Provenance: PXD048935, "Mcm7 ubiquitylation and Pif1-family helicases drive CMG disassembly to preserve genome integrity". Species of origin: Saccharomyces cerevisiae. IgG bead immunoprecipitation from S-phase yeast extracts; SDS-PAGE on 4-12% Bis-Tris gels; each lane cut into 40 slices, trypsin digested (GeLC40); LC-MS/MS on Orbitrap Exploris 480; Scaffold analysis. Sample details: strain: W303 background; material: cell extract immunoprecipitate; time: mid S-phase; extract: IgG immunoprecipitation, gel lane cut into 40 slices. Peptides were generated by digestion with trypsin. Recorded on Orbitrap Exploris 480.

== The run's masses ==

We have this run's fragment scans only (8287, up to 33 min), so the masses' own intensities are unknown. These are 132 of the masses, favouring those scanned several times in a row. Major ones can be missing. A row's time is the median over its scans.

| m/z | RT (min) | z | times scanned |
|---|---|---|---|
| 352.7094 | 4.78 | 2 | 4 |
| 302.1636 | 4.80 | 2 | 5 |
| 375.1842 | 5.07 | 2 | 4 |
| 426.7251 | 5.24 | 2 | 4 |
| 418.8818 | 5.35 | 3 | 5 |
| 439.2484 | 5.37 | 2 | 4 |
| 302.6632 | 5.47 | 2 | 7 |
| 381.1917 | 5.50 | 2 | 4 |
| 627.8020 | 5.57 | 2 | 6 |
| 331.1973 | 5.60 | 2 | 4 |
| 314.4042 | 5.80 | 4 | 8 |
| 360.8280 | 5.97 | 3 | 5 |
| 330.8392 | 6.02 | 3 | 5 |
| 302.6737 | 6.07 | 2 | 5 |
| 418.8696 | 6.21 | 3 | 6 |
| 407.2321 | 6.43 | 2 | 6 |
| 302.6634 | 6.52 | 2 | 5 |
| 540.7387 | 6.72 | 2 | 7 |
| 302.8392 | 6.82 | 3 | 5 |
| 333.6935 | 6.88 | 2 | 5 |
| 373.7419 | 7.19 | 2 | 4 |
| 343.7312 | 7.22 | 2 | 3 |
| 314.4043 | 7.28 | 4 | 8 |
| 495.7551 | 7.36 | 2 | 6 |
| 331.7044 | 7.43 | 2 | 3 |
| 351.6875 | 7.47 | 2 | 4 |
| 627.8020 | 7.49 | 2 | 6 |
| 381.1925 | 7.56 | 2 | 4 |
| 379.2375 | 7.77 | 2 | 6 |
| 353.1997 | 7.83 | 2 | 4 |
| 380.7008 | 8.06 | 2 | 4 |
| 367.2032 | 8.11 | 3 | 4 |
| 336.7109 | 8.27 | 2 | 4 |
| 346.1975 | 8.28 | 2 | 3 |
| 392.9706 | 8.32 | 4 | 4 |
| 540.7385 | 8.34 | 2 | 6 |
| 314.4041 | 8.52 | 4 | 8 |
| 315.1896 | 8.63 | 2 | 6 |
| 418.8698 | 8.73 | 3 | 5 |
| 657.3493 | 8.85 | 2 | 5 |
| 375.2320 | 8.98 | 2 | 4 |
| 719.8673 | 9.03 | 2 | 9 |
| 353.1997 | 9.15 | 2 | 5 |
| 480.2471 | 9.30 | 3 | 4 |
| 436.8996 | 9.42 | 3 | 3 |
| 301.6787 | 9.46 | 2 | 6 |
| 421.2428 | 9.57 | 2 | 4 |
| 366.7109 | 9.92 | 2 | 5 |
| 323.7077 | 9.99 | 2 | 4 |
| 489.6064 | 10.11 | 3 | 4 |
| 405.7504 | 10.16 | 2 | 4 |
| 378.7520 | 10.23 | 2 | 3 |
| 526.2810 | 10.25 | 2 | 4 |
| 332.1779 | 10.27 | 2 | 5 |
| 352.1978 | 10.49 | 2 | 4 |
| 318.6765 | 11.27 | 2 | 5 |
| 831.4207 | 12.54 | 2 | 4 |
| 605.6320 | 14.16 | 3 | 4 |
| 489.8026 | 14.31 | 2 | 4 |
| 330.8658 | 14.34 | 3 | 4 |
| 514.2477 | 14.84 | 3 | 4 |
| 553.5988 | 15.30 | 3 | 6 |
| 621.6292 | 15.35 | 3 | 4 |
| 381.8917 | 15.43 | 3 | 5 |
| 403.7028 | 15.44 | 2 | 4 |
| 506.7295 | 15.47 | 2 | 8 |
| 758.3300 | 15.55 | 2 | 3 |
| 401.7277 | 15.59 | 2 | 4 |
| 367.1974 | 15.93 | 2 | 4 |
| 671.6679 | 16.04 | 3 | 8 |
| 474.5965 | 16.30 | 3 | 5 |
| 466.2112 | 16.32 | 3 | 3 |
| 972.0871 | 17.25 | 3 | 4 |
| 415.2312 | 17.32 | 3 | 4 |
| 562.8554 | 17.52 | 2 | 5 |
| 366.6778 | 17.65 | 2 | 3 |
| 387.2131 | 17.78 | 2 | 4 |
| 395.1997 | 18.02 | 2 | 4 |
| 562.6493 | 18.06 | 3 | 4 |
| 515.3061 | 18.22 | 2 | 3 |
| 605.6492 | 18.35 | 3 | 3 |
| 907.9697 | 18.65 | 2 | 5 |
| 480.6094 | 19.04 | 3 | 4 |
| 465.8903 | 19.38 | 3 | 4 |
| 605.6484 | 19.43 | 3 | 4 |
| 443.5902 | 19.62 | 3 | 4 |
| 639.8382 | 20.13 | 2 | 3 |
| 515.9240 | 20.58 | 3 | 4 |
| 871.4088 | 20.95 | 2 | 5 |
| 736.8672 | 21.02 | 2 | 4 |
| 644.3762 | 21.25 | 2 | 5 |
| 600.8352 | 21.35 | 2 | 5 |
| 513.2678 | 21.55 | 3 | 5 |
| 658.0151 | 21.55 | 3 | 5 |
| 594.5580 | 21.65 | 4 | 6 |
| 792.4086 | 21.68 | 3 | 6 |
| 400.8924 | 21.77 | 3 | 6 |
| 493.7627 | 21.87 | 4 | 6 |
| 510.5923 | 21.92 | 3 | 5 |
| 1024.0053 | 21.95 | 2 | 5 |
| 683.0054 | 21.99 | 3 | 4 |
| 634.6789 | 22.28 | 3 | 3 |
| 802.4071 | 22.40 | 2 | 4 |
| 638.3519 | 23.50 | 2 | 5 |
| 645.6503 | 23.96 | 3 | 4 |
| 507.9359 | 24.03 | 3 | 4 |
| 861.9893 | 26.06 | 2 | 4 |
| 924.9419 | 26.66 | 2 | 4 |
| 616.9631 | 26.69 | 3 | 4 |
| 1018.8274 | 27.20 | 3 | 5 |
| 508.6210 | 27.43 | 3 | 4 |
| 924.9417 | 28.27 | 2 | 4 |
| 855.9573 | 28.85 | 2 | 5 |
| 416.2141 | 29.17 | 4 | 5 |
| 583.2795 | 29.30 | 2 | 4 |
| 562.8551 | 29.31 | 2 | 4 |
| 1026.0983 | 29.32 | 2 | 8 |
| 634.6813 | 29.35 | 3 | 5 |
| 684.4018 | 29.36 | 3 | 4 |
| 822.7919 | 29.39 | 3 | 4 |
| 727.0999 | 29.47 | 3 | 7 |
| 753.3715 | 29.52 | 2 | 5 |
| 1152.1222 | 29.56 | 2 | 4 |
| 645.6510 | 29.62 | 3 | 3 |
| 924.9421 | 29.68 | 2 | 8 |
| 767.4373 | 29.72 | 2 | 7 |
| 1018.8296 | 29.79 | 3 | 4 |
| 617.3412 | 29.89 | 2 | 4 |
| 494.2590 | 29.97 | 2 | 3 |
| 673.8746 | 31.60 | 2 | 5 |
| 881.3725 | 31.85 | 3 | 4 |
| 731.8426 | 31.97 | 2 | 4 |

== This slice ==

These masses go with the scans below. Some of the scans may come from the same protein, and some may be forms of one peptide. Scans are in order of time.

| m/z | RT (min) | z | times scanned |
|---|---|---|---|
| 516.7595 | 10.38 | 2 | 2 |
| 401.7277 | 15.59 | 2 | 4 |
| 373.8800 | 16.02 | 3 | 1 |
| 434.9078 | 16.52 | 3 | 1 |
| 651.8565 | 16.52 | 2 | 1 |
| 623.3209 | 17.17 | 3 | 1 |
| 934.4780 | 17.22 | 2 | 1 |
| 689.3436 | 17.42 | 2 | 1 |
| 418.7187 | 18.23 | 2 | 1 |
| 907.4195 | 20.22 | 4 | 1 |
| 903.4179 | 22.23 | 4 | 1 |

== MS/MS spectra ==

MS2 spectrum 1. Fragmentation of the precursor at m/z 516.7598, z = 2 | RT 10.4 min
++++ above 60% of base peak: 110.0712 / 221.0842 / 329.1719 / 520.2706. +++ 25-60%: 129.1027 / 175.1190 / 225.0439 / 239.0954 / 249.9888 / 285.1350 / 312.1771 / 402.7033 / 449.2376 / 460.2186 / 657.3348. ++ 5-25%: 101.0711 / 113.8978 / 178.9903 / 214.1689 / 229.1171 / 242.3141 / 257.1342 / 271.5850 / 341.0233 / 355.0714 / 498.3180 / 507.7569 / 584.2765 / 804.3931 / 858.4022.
Possible identities:
1. LDFHAHHR (firm, 99%)
Protein: Protein SLA2 (SLA2, P33338)
Labelled peaks:
175.1190 → y1
312.1771 → y2
449.2376 → y3
520.2706 → y4
657.3348 → y5
329.1719 → y5++
804.3931 → y6
402.7033 → y6++
460.2186 → y7++
229.1171 → b2
584.2765 → b5
858.4022 → b7
507.7569 → precursor-H2O++
285.1350 → internal FH
110.0712 → Imm-H

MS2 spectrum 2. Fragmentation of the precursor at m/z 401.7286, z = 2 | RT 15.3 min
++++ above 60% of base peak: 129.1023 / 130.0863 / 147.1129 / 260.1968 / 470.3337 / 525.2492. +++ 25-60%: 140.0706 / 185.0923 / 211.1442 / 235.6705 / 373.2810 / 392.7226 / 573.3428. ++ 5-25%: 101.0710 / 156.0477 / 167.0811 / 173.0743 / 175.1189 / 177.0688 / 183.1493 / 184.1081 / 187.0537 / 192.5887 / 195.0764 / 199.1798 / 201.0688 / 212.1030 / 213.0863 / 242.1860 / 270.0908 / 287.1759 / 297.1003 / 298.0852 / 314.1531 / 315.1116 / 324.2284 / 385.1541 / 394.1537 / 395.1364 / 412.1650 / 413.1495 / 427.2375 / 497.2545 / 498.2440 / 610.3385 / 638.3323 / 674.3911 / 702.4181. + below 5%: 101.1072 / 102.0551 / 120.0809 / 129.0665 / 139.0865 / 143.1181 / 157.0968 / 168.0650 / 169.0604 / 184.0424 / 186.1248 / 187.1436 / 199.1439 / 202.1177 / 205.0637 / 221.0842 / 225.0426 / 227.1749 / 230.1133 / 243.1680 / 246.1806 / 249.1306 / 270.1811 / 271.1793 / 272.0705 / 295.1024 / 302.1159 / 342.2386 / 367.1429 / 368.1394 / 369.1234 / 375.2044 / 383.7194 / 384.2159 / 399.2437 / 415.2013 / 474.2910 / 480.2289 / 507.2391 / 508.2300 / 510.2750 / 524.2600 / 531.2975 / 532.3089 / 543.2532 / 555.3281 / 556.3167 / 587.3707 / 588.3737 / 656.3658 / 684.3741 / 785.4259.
Possible identities: no reliable match

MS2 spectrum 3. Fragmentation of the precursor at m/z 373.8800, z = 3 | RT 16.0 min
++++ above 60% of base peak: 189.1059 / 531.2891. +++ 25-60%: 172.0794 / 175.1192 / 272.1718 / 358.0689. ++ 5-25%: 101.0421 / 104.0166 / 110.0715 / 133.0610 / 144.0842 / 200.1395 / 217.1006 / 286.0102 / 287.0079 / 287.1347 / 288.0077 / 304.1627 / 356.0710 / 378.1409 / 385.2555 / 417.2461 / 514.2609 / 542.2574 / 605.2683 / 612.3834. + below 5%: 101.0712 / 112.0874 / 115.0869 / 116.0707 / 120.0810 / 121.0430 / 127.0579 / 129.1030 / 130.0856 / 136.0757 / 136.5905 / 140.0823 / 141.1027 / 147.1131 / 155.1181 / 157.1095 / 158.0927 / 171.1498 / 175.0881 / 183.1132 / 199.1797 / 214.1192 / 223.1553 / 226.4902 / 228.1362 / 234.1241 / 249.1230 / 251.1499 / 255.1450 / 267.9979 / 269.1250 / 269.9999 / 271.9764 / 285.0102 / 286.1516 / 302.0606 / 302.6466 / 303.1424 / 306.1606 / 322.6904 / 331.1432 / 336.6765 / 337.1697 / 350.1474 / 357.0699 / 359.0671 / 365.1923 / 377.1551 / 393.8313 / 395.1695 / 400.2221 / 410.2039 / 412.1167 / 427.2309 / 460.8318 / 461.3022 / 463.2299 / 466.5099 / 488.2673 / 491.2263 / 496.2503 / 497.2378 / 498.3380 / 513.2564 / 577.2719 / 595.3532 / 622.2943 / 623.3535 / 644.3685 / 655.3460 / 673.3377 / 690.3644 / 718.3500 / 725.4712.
Possible identities:
1. QEHLNLLPR (firm, 99%)
Protein: Protein SLA2 (SLA2, P33338)
Labelled peaks:
175.1192 → y1
272.1718 → y2
136.5905 → y2++
385.2555 → y3
498.3380 → y4
612.3834 → y5
725.4712 → y6
395.1695 → b3
622.2943 → b5
157.1095 → y1-H2O
158.0927 → y1-NH3
255.1450 → y2-NH3
595.3532 → y5-NH3
377.1551 → b3-H2O
378.1409 → b3-NH3
491.2263 → b4-NH3
605.2683 → b5-NH3
302.6466 → b5-H2O++
303.1424 → b5-NH3++
718.3500 → b6-NH3
101.0712 → a1
110.0715 → Imm-H
112.0874 → Imm-R-NH3

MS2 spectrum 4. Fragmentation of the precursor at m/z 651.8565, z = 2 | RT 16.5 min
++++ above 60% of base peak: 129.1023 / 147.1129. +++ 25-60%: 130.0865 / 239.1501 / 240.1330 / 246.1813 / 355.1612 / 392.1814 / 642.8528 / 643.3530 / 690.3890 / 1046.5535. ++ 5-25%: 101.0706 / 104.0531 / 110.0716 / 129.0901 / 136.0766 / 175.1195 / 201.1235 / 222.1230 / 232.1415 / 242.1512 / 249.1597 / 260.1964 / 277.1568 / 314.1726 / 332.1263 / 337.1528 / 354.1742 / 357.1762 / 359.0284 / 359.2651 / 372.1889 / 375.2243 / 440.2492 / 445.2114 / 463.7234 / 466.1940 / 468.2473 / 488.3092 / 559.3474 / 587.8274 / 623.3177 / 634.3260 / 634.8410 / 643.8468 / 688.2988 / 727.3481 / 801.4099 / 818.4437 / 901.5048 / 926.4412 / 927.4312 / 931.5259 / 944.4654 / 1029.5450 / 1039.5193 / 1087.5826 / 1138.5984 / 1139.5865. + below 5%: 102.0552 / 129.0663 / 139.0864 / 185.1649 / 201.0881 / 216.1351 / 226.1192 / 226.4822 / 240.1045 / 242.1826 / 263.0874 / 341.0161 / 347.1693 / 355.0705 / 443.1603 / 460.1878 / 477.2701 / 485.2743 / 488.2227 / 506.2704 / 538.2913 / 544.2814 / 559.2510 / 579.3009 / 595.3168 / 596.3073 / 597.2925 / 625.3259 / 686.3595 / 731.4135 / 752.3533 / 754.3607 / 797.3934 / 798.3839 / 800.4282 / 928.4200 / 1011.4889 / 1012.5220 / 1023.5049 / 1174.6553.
Possible identities:
1. QKDLQMAELVK (firm, 99%)
Protein: Protein SLA2 (SLA2, P33338)
Labelled peaks:
147.1129 → y1
246.1813 → y2
359.2651 → y3
488.3092 → y4
559.3474 → y5
690.3890 → y6
818.4437 → y7
931.5259 → y8
1046.5535 → y9
1174.6553 → y10
587.8274 → y10++
372.1889 → b3
485.2743 → b4
944.4654 → b8
129.1023 → y1-H2O
130.0865 → y1-NH3
800.4282 → y7-H2O
801.4099 → y7-NH3
1029.5450 → y9-NH3
239.1501 → b2-H2O
240.1330 → b2-NH3
354.1742 → b3-H2O
355.1612 → b3-NH3
468.2473 → b4-NH3
595.3168 → b5-H2O
596.3073 → b5-NH3
727.3481 → b6-NH3
797.3934 → b7-H2O
798.3839 → b7-NH3
926.4412 → b8-H2O
927.4312 → b8-NH3
463.7234 → b8-H2O++
1039.5193 → b9-H2O
1138.5984 → b10-H2O
1139.5865 → b10-NH3
101.0706 → a1
642.8528 → precursor-H2O++
643.3530 → precursor-NH3++
201.0881 → internal AE
242.1512 → internal LQ
314.1726 → internal AEL
332.1263 → internal MAE
357.1762 → internal DLQ
445.2114 → internal MAEL
460.1878 → internal QMAE
102.0552 → Imm-E
104.0531 → Imm-M

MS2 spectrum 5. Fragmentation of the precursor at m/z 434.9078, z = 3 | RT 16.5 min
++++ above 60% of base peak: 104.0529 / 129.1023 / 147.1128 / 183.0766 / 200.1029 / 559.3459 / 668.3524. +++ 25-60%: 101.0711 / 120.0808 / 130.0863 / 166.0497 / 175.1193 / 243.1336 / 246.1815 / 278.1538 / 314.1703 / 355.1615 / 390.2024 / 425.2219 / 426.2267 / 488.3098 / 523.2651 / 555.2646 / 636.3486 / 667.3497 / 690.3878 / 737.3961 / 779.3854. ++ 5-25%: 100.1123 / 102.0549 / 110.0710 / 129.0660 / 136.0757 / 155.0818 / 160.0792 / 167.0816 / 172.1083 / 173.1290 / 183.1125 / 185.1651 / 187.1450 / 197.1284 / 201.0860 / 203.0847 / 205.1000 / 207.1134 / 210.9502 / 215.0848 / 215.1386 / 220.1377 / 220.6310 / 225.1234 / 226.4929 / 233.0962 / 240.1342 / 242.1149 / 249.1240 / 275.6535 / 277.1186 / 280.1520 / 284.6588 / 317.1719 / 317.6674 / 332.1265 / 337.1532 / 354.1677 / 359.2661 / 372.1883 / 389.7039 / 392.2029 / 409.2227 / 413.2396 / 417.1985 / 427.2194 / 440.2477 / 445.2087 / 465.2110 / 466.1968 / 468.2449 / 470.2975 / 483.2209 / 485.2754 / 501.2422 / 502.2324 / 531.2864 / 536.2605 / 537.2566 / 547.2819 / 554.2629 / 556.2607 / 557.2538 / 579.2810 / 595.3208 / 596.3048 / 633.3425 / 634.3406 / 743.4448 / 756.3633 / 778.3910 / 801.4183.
Same neutral mass as scan 4, in a different charge state and at about the same time. The peaks in common include scan 4's b3, b4, y1, y2, y3, y4, y5 and y6.
Possible identities:
1. QKDLQMAELVK (firm, 99%)
Protein: Protein SLA2 (SLA2, P33338)
Labelled peaks:
147.1128 → y1
246.1815 → y2
359.2661 → y3
488.3098 → y4
559.3459 → y5
690.3878 → y6
372.1883 → b3
485.2754 → b4
129.1023 → y1-H2O
130.0863 → y1-NH3
470.2975 → y4-H2O
801.4183 → y7-NH3
240.1342 → b2-NH3
120.0808 → b2-H2O++
355.1615 → b3-NH3
468.2449 → b4-NH3
595.3208 → b5-H2O
596.3048 → b5-NH3
101.0711 → a1
314.1703 → internal AEL
332.1265 → internal MAE
413.2396 → internal AELV
102.0549 → Imm-E
104.0529 → Imm-M

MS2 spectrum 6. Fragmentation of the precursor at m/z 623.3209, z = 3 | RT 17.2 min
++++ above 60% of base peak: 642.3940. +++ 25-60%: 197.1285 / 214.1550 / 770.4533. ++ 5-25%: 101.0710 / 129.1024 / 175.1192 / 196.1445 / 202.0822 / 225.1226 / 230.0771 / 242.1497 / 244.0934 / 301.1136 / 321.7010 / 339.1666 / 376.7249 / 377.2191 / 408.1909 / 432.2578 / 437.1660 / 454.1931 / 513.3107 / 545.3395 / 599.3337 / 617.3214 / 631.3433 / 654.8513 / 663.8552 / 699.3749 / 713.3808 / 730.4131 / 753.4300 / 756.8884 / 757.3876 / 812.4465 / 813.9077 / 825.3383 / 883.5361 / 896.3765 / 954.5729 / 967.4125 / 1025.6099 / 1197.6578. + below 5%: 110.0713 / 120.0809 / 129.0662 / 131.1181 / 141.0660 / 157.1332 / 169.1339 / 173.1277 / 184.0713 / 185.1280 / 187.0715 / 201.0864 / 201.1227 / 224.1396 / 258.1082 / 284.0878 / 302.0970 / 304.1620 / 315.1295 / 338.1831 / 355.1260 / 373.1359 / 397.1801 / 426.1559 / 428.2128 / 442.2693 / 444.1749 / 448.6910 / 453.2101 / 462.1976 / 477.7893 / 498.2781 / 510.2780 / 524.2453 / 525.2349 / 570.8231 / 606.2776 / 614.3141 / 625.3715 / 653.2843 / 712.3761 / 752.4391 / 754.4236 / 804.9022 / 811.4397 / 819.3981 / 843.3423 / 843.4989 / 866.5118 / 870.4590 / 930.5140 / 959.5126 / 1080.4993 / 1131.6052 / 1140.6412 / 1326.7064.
Possible identities:
1. QLNDAEGDAALQPLKER (firm, 99%)
Protein: Protein SLA2 (SLA2, P33338)
Labelled peaks:
175.1192 → y1
304.1620 → y2
432.2578 → y3
545.3395 → y4
642.3940 → y5
321.7010 → y5++
770.4533 → y6
883.5361 → y7
442.2693 → y7++
954.5729 → y8
477.7893 → y8++
1025.6099 → y9
513.3107 → y9++
1140.6412 → y10
570.8231 → y10++
1197.6578 → y11
599.3337 → y11++
1326.7064 → y12
663.8552 → y12++
699.3749 → y13++
756.8884 → y14++
813.9077 → y15++
870.4590 → y16++
242.1497 → b2
843.3423 → b8
625.3715 → y5-NH3
752.4391 → y6-H2O
753.4300 → y6-NH3
376.7249 → y6-H2O++
377.2191 → y6-NH3++
866.5118 → y7-NH3
654.8513 → y12-H2O++
804.9022 → y15-H2O++
224.1396 → b2-H2O
225.1226 → b2-NH3
338.1831 → b3-H2O
339.1666 → b3-NH3
453.2101 → b4-H2O
454.1931 → b4-NH3
524.2453 → b5-H2O
525.2349 → b5-NH3
653.2843 → b6-H2O
825.3383 → b8-H2O
896.3765 → b9-H2O
967.4125 → b10-H2O
1080.4993 → b11-H2O
101.0710 → a1
214.1550 → a2
617.3214 → precursor-H2O+++
157.1332 → internal AL-CO
185.1280 → internal AL
187.0715 → internal DA
201.0864 → internal AE
202.0822 → internal ND-CO
230.0771 → internal ND
244.0934 → internal GDA
258.1082 → internal AEG
284.0878 → internal EGD-H2O
301.1136 → internal NDA
302.0970 → internal EGD
315.1295 → internal GDAA
373.1359 → internal DAEG
757.3876 → y14++ M+1

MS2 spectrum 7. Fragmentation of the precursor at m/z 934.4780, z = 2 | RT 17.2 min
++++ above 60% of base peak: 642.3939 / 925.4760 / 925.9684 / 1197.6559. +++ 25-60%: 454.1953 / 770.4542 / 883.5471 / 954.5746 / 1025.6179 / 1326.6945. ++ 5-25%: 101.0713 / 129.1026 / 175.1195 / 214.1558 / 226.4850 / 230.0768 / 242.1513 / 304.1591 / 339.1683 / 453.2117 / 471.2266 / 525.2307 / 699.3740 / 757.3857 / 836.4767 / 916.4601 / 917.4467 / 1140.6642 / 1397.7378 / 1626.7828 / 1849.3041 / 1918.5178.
Same neutral mass as scan 6, at another charge and at about the same time. Shared peaks include scan 6's y5, y6, y7, y8, y9, y11, y12 and y13++.
Possible identities:
1. QLNDAEGDAALQPLKER (firm, 99%)
Protein: Protein SLA2 (SLA2, P33338)
Labelled peaks:
175.1195 → y1
304.1591 → y2
642.3939 → y5
770.4542 → y6
883.5471 → y7
954.5746 → y8
1025.6179 → y9
1197.6559 → y11
1326.6945 → y12
1397.7378 → y13
699.3740 → y13++
1626.7828 → y15
242.1513 → b2
471.2266 → b4
339.1683 → b3-NH3
453.2117 → b4-H2O
454.1953 → b4-NH3
525.2307 → b5-NH3
101.0713 → a1
214.1558 → a2
925.4760 → precursor-H2O++
925.9684 → precursor-NH3++
230.0768 → internal ND

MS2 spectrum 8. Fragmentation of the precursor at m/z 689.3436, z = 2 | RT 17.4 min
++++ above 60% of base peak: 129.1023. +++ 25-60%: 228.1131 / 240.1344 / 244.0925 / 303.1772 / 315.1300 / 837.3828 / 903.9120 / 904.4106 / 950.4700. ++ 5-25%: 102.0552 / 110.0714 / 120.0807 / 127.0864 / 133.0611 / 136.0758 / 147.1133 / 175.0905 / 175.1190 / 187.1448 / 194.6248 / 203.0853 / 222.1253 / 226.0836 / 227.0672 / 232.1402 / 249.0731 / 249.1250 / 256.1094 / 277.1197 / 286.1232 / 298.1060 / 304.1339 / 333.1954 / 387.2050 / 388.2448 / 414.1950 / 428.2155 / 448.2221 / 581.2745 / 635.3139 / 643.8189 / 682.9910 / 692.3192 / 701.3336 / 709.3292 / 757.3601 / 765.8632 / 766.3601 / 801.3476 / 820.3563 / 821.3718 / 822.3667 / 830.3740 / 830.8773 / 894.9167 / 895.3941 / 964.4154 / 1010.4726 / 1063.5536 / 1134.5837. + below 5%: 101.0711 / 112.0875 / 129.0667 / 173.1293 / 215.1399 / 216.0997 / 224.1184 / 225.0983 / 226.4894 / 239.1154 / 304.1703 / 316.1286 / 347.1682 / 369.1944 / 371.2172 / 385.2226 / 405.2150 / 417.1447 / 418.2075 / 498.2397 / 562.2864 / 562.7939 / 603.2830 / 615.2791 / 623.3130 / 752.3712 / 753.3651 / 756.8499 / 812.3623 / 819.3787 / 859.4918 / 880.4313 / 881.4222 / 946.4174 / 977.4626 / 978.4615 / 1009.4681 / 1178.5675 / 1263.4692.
Possible identities:
1. DQALLQQYDQR (firm, 99%)
Protein: Protein SLA2 (SLA2, P33338)
Labelled peaks:
175.1190 → y1
303.1772 → y2
418.2075 → y3
581.2745 → y4
709.3292 → y5
837.3828 → y6
950.4700 → y7
1063.5536 → y8
1134.5837 → y9
244.0925 → b2
315.1300 → b3
428.2155 → b4
819.3787 → y6-H2O
820.3563 → y6-NH3
623.3130 → y10-NH3++
226.0836 → b2-H2O
227.0672 → b2-NH3
298.1060 → b3-NH3
216.0997 → a2
101.0711 → Imm-Q
112.0875 → Imm-R-NH3
136.0758 → Imm-Y

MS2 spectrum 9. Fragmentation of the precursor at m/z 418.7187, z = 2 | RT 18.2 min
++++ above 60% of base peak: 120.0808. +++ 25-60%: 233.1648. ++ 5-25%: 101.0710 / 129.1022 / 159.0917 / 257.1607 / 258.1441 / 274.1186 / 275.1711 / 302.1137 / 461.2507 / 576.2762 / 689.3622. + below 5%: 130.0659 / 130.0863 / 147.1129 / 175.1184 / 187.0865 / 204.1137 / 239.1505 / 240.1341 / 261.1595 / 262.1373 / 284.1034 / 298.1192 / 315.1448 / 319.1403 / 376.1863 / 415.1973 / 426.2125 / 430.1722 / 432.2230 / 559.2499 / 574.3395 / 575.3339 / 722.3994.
Possible identities:
1. FGQKNDK (tentative, 45%)
Protein: Hexose transporter HXT9 (HXT9, P40885) (or a close relative), if the peptide is right
Labelled peaks:
147.1129 → y1
262.1373 → y2
376.1863 → y3
689.3622 → y6
461.2507 → b4
129.1022 → y1-H2O
130.0863 → y1-NH3
187.0865 → b2-H2O
315.1448 → b3-H2O
257.1607 → internal QK
101.0710 → Imm-Q
120.0808 → Imm-F

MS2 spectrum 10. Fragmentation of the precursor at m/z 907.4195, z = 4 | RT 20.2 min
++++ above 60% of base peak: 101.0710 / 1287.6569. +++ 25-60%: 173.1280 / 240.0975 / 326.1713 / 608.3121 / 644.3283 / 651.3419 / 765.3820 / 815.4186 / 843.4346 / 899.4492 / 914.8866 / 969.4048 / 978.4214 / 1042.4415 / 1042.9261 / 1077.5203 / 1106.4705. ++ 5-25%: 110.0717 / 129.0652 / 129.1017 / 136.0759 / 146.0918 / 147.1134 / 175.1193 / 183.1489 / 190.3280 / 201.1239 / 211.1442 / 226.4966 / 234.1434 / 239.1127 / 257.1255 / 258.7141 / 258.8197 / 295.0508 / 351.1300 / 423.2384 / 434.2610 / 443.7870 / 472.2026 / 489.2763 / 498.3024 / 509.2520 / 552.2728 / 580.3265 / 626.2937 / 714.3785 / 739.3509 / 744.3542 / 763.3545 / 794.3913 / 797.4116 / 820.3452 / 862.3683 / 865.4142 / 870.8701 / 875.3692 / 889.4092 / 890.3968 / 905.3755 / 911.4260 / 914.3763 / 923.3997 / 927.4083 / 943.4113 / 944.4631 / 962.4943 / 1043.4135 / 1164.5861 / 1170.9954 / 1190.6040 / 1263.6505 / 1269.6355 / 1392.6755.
Possible identities:
1. SLGNHVMGM[Oxidation]IEDDHSTSQQQQPLDFTSEHTLK (good, 85%)
2. SLGNHVM[Oxidation]GMIEDDHSTSQQQQPLDFTSEHTLK (speculative, 15%)
The site of the modification is ambiguous.
Protein: Protein SLA2 (SLA2, P33338)
Labelled peaks, taking the likeliest candidate:
147.1134 → y1
498.3024 → y4
714.3785 → y6
815.4186 → y7
962.4943 → y8
1077.5203 → y9
1190.6040 → y10
1287.6569 → y11
644.3283 → y11++
201.1239 → b2
509.2520 → b5
608.3121 → b6
739.3509 → b7
943.4113 → b9
820.3452 → b15++
870.8701 → b16++
914.3763 → b17++
978.4214 → b18++
1042.4415 → b19++
1106.4705 → b20++
129.1017 → y1-H2O
797.4116 → y7-H2O
1269.6355 → y11-H2O
905.3755 → b17-H2O++
969.4048 → b18-H2O++
173.1280 → a2
183.1489 → internal PL-CO
211.1442 → internal PL
239.1127 → internal HT
257.1255 → internal QQ
326.1713 → internal PLD
101.0710 → Imm-Q
110.0717 → Imm-H

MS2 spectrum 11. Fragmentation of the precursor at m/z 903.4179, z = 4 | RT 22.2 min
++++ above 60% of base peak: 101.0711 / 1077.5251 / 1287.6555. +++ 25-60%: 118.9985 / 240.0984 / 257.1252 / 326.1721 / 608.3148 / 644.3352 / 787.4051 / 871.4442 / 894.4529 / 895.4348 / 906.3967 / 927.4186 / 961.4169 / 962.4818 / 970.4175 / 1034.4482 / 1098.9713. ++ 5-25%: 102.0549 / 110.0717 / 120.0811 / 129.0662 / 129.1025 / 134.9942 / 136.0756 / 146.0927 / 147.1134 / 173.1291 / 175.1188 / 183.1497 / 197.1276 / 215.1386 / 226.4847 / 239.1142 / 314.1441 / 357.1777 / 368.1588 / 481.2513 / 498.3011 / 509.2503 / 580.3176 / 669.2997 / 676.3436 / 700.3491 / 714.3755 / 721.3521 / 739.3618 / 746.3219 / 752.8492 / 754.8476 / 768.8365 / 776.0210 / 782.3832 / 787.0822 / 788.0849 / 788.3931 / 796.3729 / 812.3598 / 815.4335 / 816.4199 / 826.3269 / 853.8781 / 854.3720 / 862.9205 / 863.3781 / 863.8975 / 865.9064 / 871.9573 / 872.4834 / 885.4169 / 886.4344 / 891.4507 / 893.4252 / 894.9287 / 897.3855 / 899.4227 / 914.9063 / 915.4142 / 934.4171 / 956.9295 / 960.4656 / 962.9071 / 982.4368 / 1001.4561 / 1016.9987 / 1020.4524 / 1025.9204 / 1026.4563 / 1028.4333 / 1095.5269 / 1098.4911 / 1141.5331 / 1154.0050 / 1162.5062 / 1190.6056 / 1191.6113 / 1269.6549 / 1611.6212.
Against scan 10, this peptide measures about 16.01 Da lighter. Shared peaks include that scan's y4, y6, y7, y8, y9, y10, y11 and y11++. Moved by the same mass, divided by the ion's charge: scan 10's b9 to 927.4186, b15++ to 812.3598, b18++ to 970.4175, b19++ to 1034.4482, b20++ to 1098.4911.
Possible identities:
1. SLGNHVMGMIEDDHSTSQQQQPLDFTSEHTLK (firm, 99%)
Protein: Protein SLA2 (SLA2, P33338)
Labelled peaks:
147.1134 → y1
498.3011 → y4
714.3755 → y6
815.4335 → y7
962.4818 → y8
1077.5251 → y9
1190.6056 → y10
1287.6555 → y11
644.3352 → y11++
895.4348 → y23+++
509.2503 → b5
608.3148 → b6
739.3618 → b7
796.3729 → b8
927.4186 → b9
768.8365 → b14++
812.3598 → b15++
906.3967 → b17++
970.4175 → b18++
1034.4482 → b19++
1098.4911 → b20++
1162.5062 → b21++
129.1025 → y1-H2O
1269.6549 → y11-H2O
891.4507 → y15-H2O++
721.3521 → b7-H2O
853.8781 → b16-H2O++
854.3720 → b16-NH3++
897.3855 → b17-H2O++
961.4169 → b18-H2O++
1025.9204 → b19-NH3++
1154.0050 → b21-NH3++
173.1291 → a2
481.2513 → a5
580.3176 → a6
899.4227 → a9
197.1276 → internal TL-H2O
215.1386 → internal TL
239.1142 → internal HT
257.1252 → internal QQ
326.1721 → internal PLD
368.1588 → internal EHT
101.0711 → Imm-Q
102.0549 → Imm-E
110.0717 → Imm-H
120.0811 → Imm-F
1191.6113 → y10 M+1

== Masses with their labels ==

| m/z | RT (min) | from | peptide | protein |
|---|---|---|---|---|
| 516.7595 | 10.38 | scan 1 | LDFHAHHR | SLA2 |
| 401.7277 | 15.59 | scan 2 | unlabelled | - |
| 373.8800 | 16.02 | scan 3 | QEHLNLLPR | SLA2 |
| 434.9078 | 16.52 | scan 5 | QKDLQMAELVK | SLA2 |
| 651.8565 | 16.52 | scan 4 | QKDLQMAELVK | SLA2 |
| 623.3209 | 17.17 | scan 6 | QLNDAEGDAALQPLKER | SLA2 |
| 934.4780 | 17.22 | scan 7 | QLNDAEGDAALQPLKER | SLA2 |
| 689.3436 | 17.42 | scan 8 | DQALLQQYDQR | SLA2 |
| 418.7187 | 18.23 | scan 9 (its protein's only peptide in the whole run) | FGQKNDK (only a guess) | HXT9 (or a close relative), if the peptide is right (rests on one peptide) |
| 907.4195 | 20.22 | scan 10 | SLGNHVMGM[Oxidation]IEDDHSTSQQQQPLDFTSEHTLK (site uncertain) | SLA2 |
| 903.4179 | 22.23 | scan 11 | SLGNHVMGMIEDDHSTSQQQQPLDFTSEHTLK | SLA2 |

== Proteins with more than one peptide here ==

- Scans 1, 3, 4, 5, 6, 7, 8, 10 and 11: 6 peptides of Protein SLA2 (SLA2, P33338). These scans cover residues 117-124, 211-227, 428-438, 490-498, 525-535 and 899-930 of its 968 residues.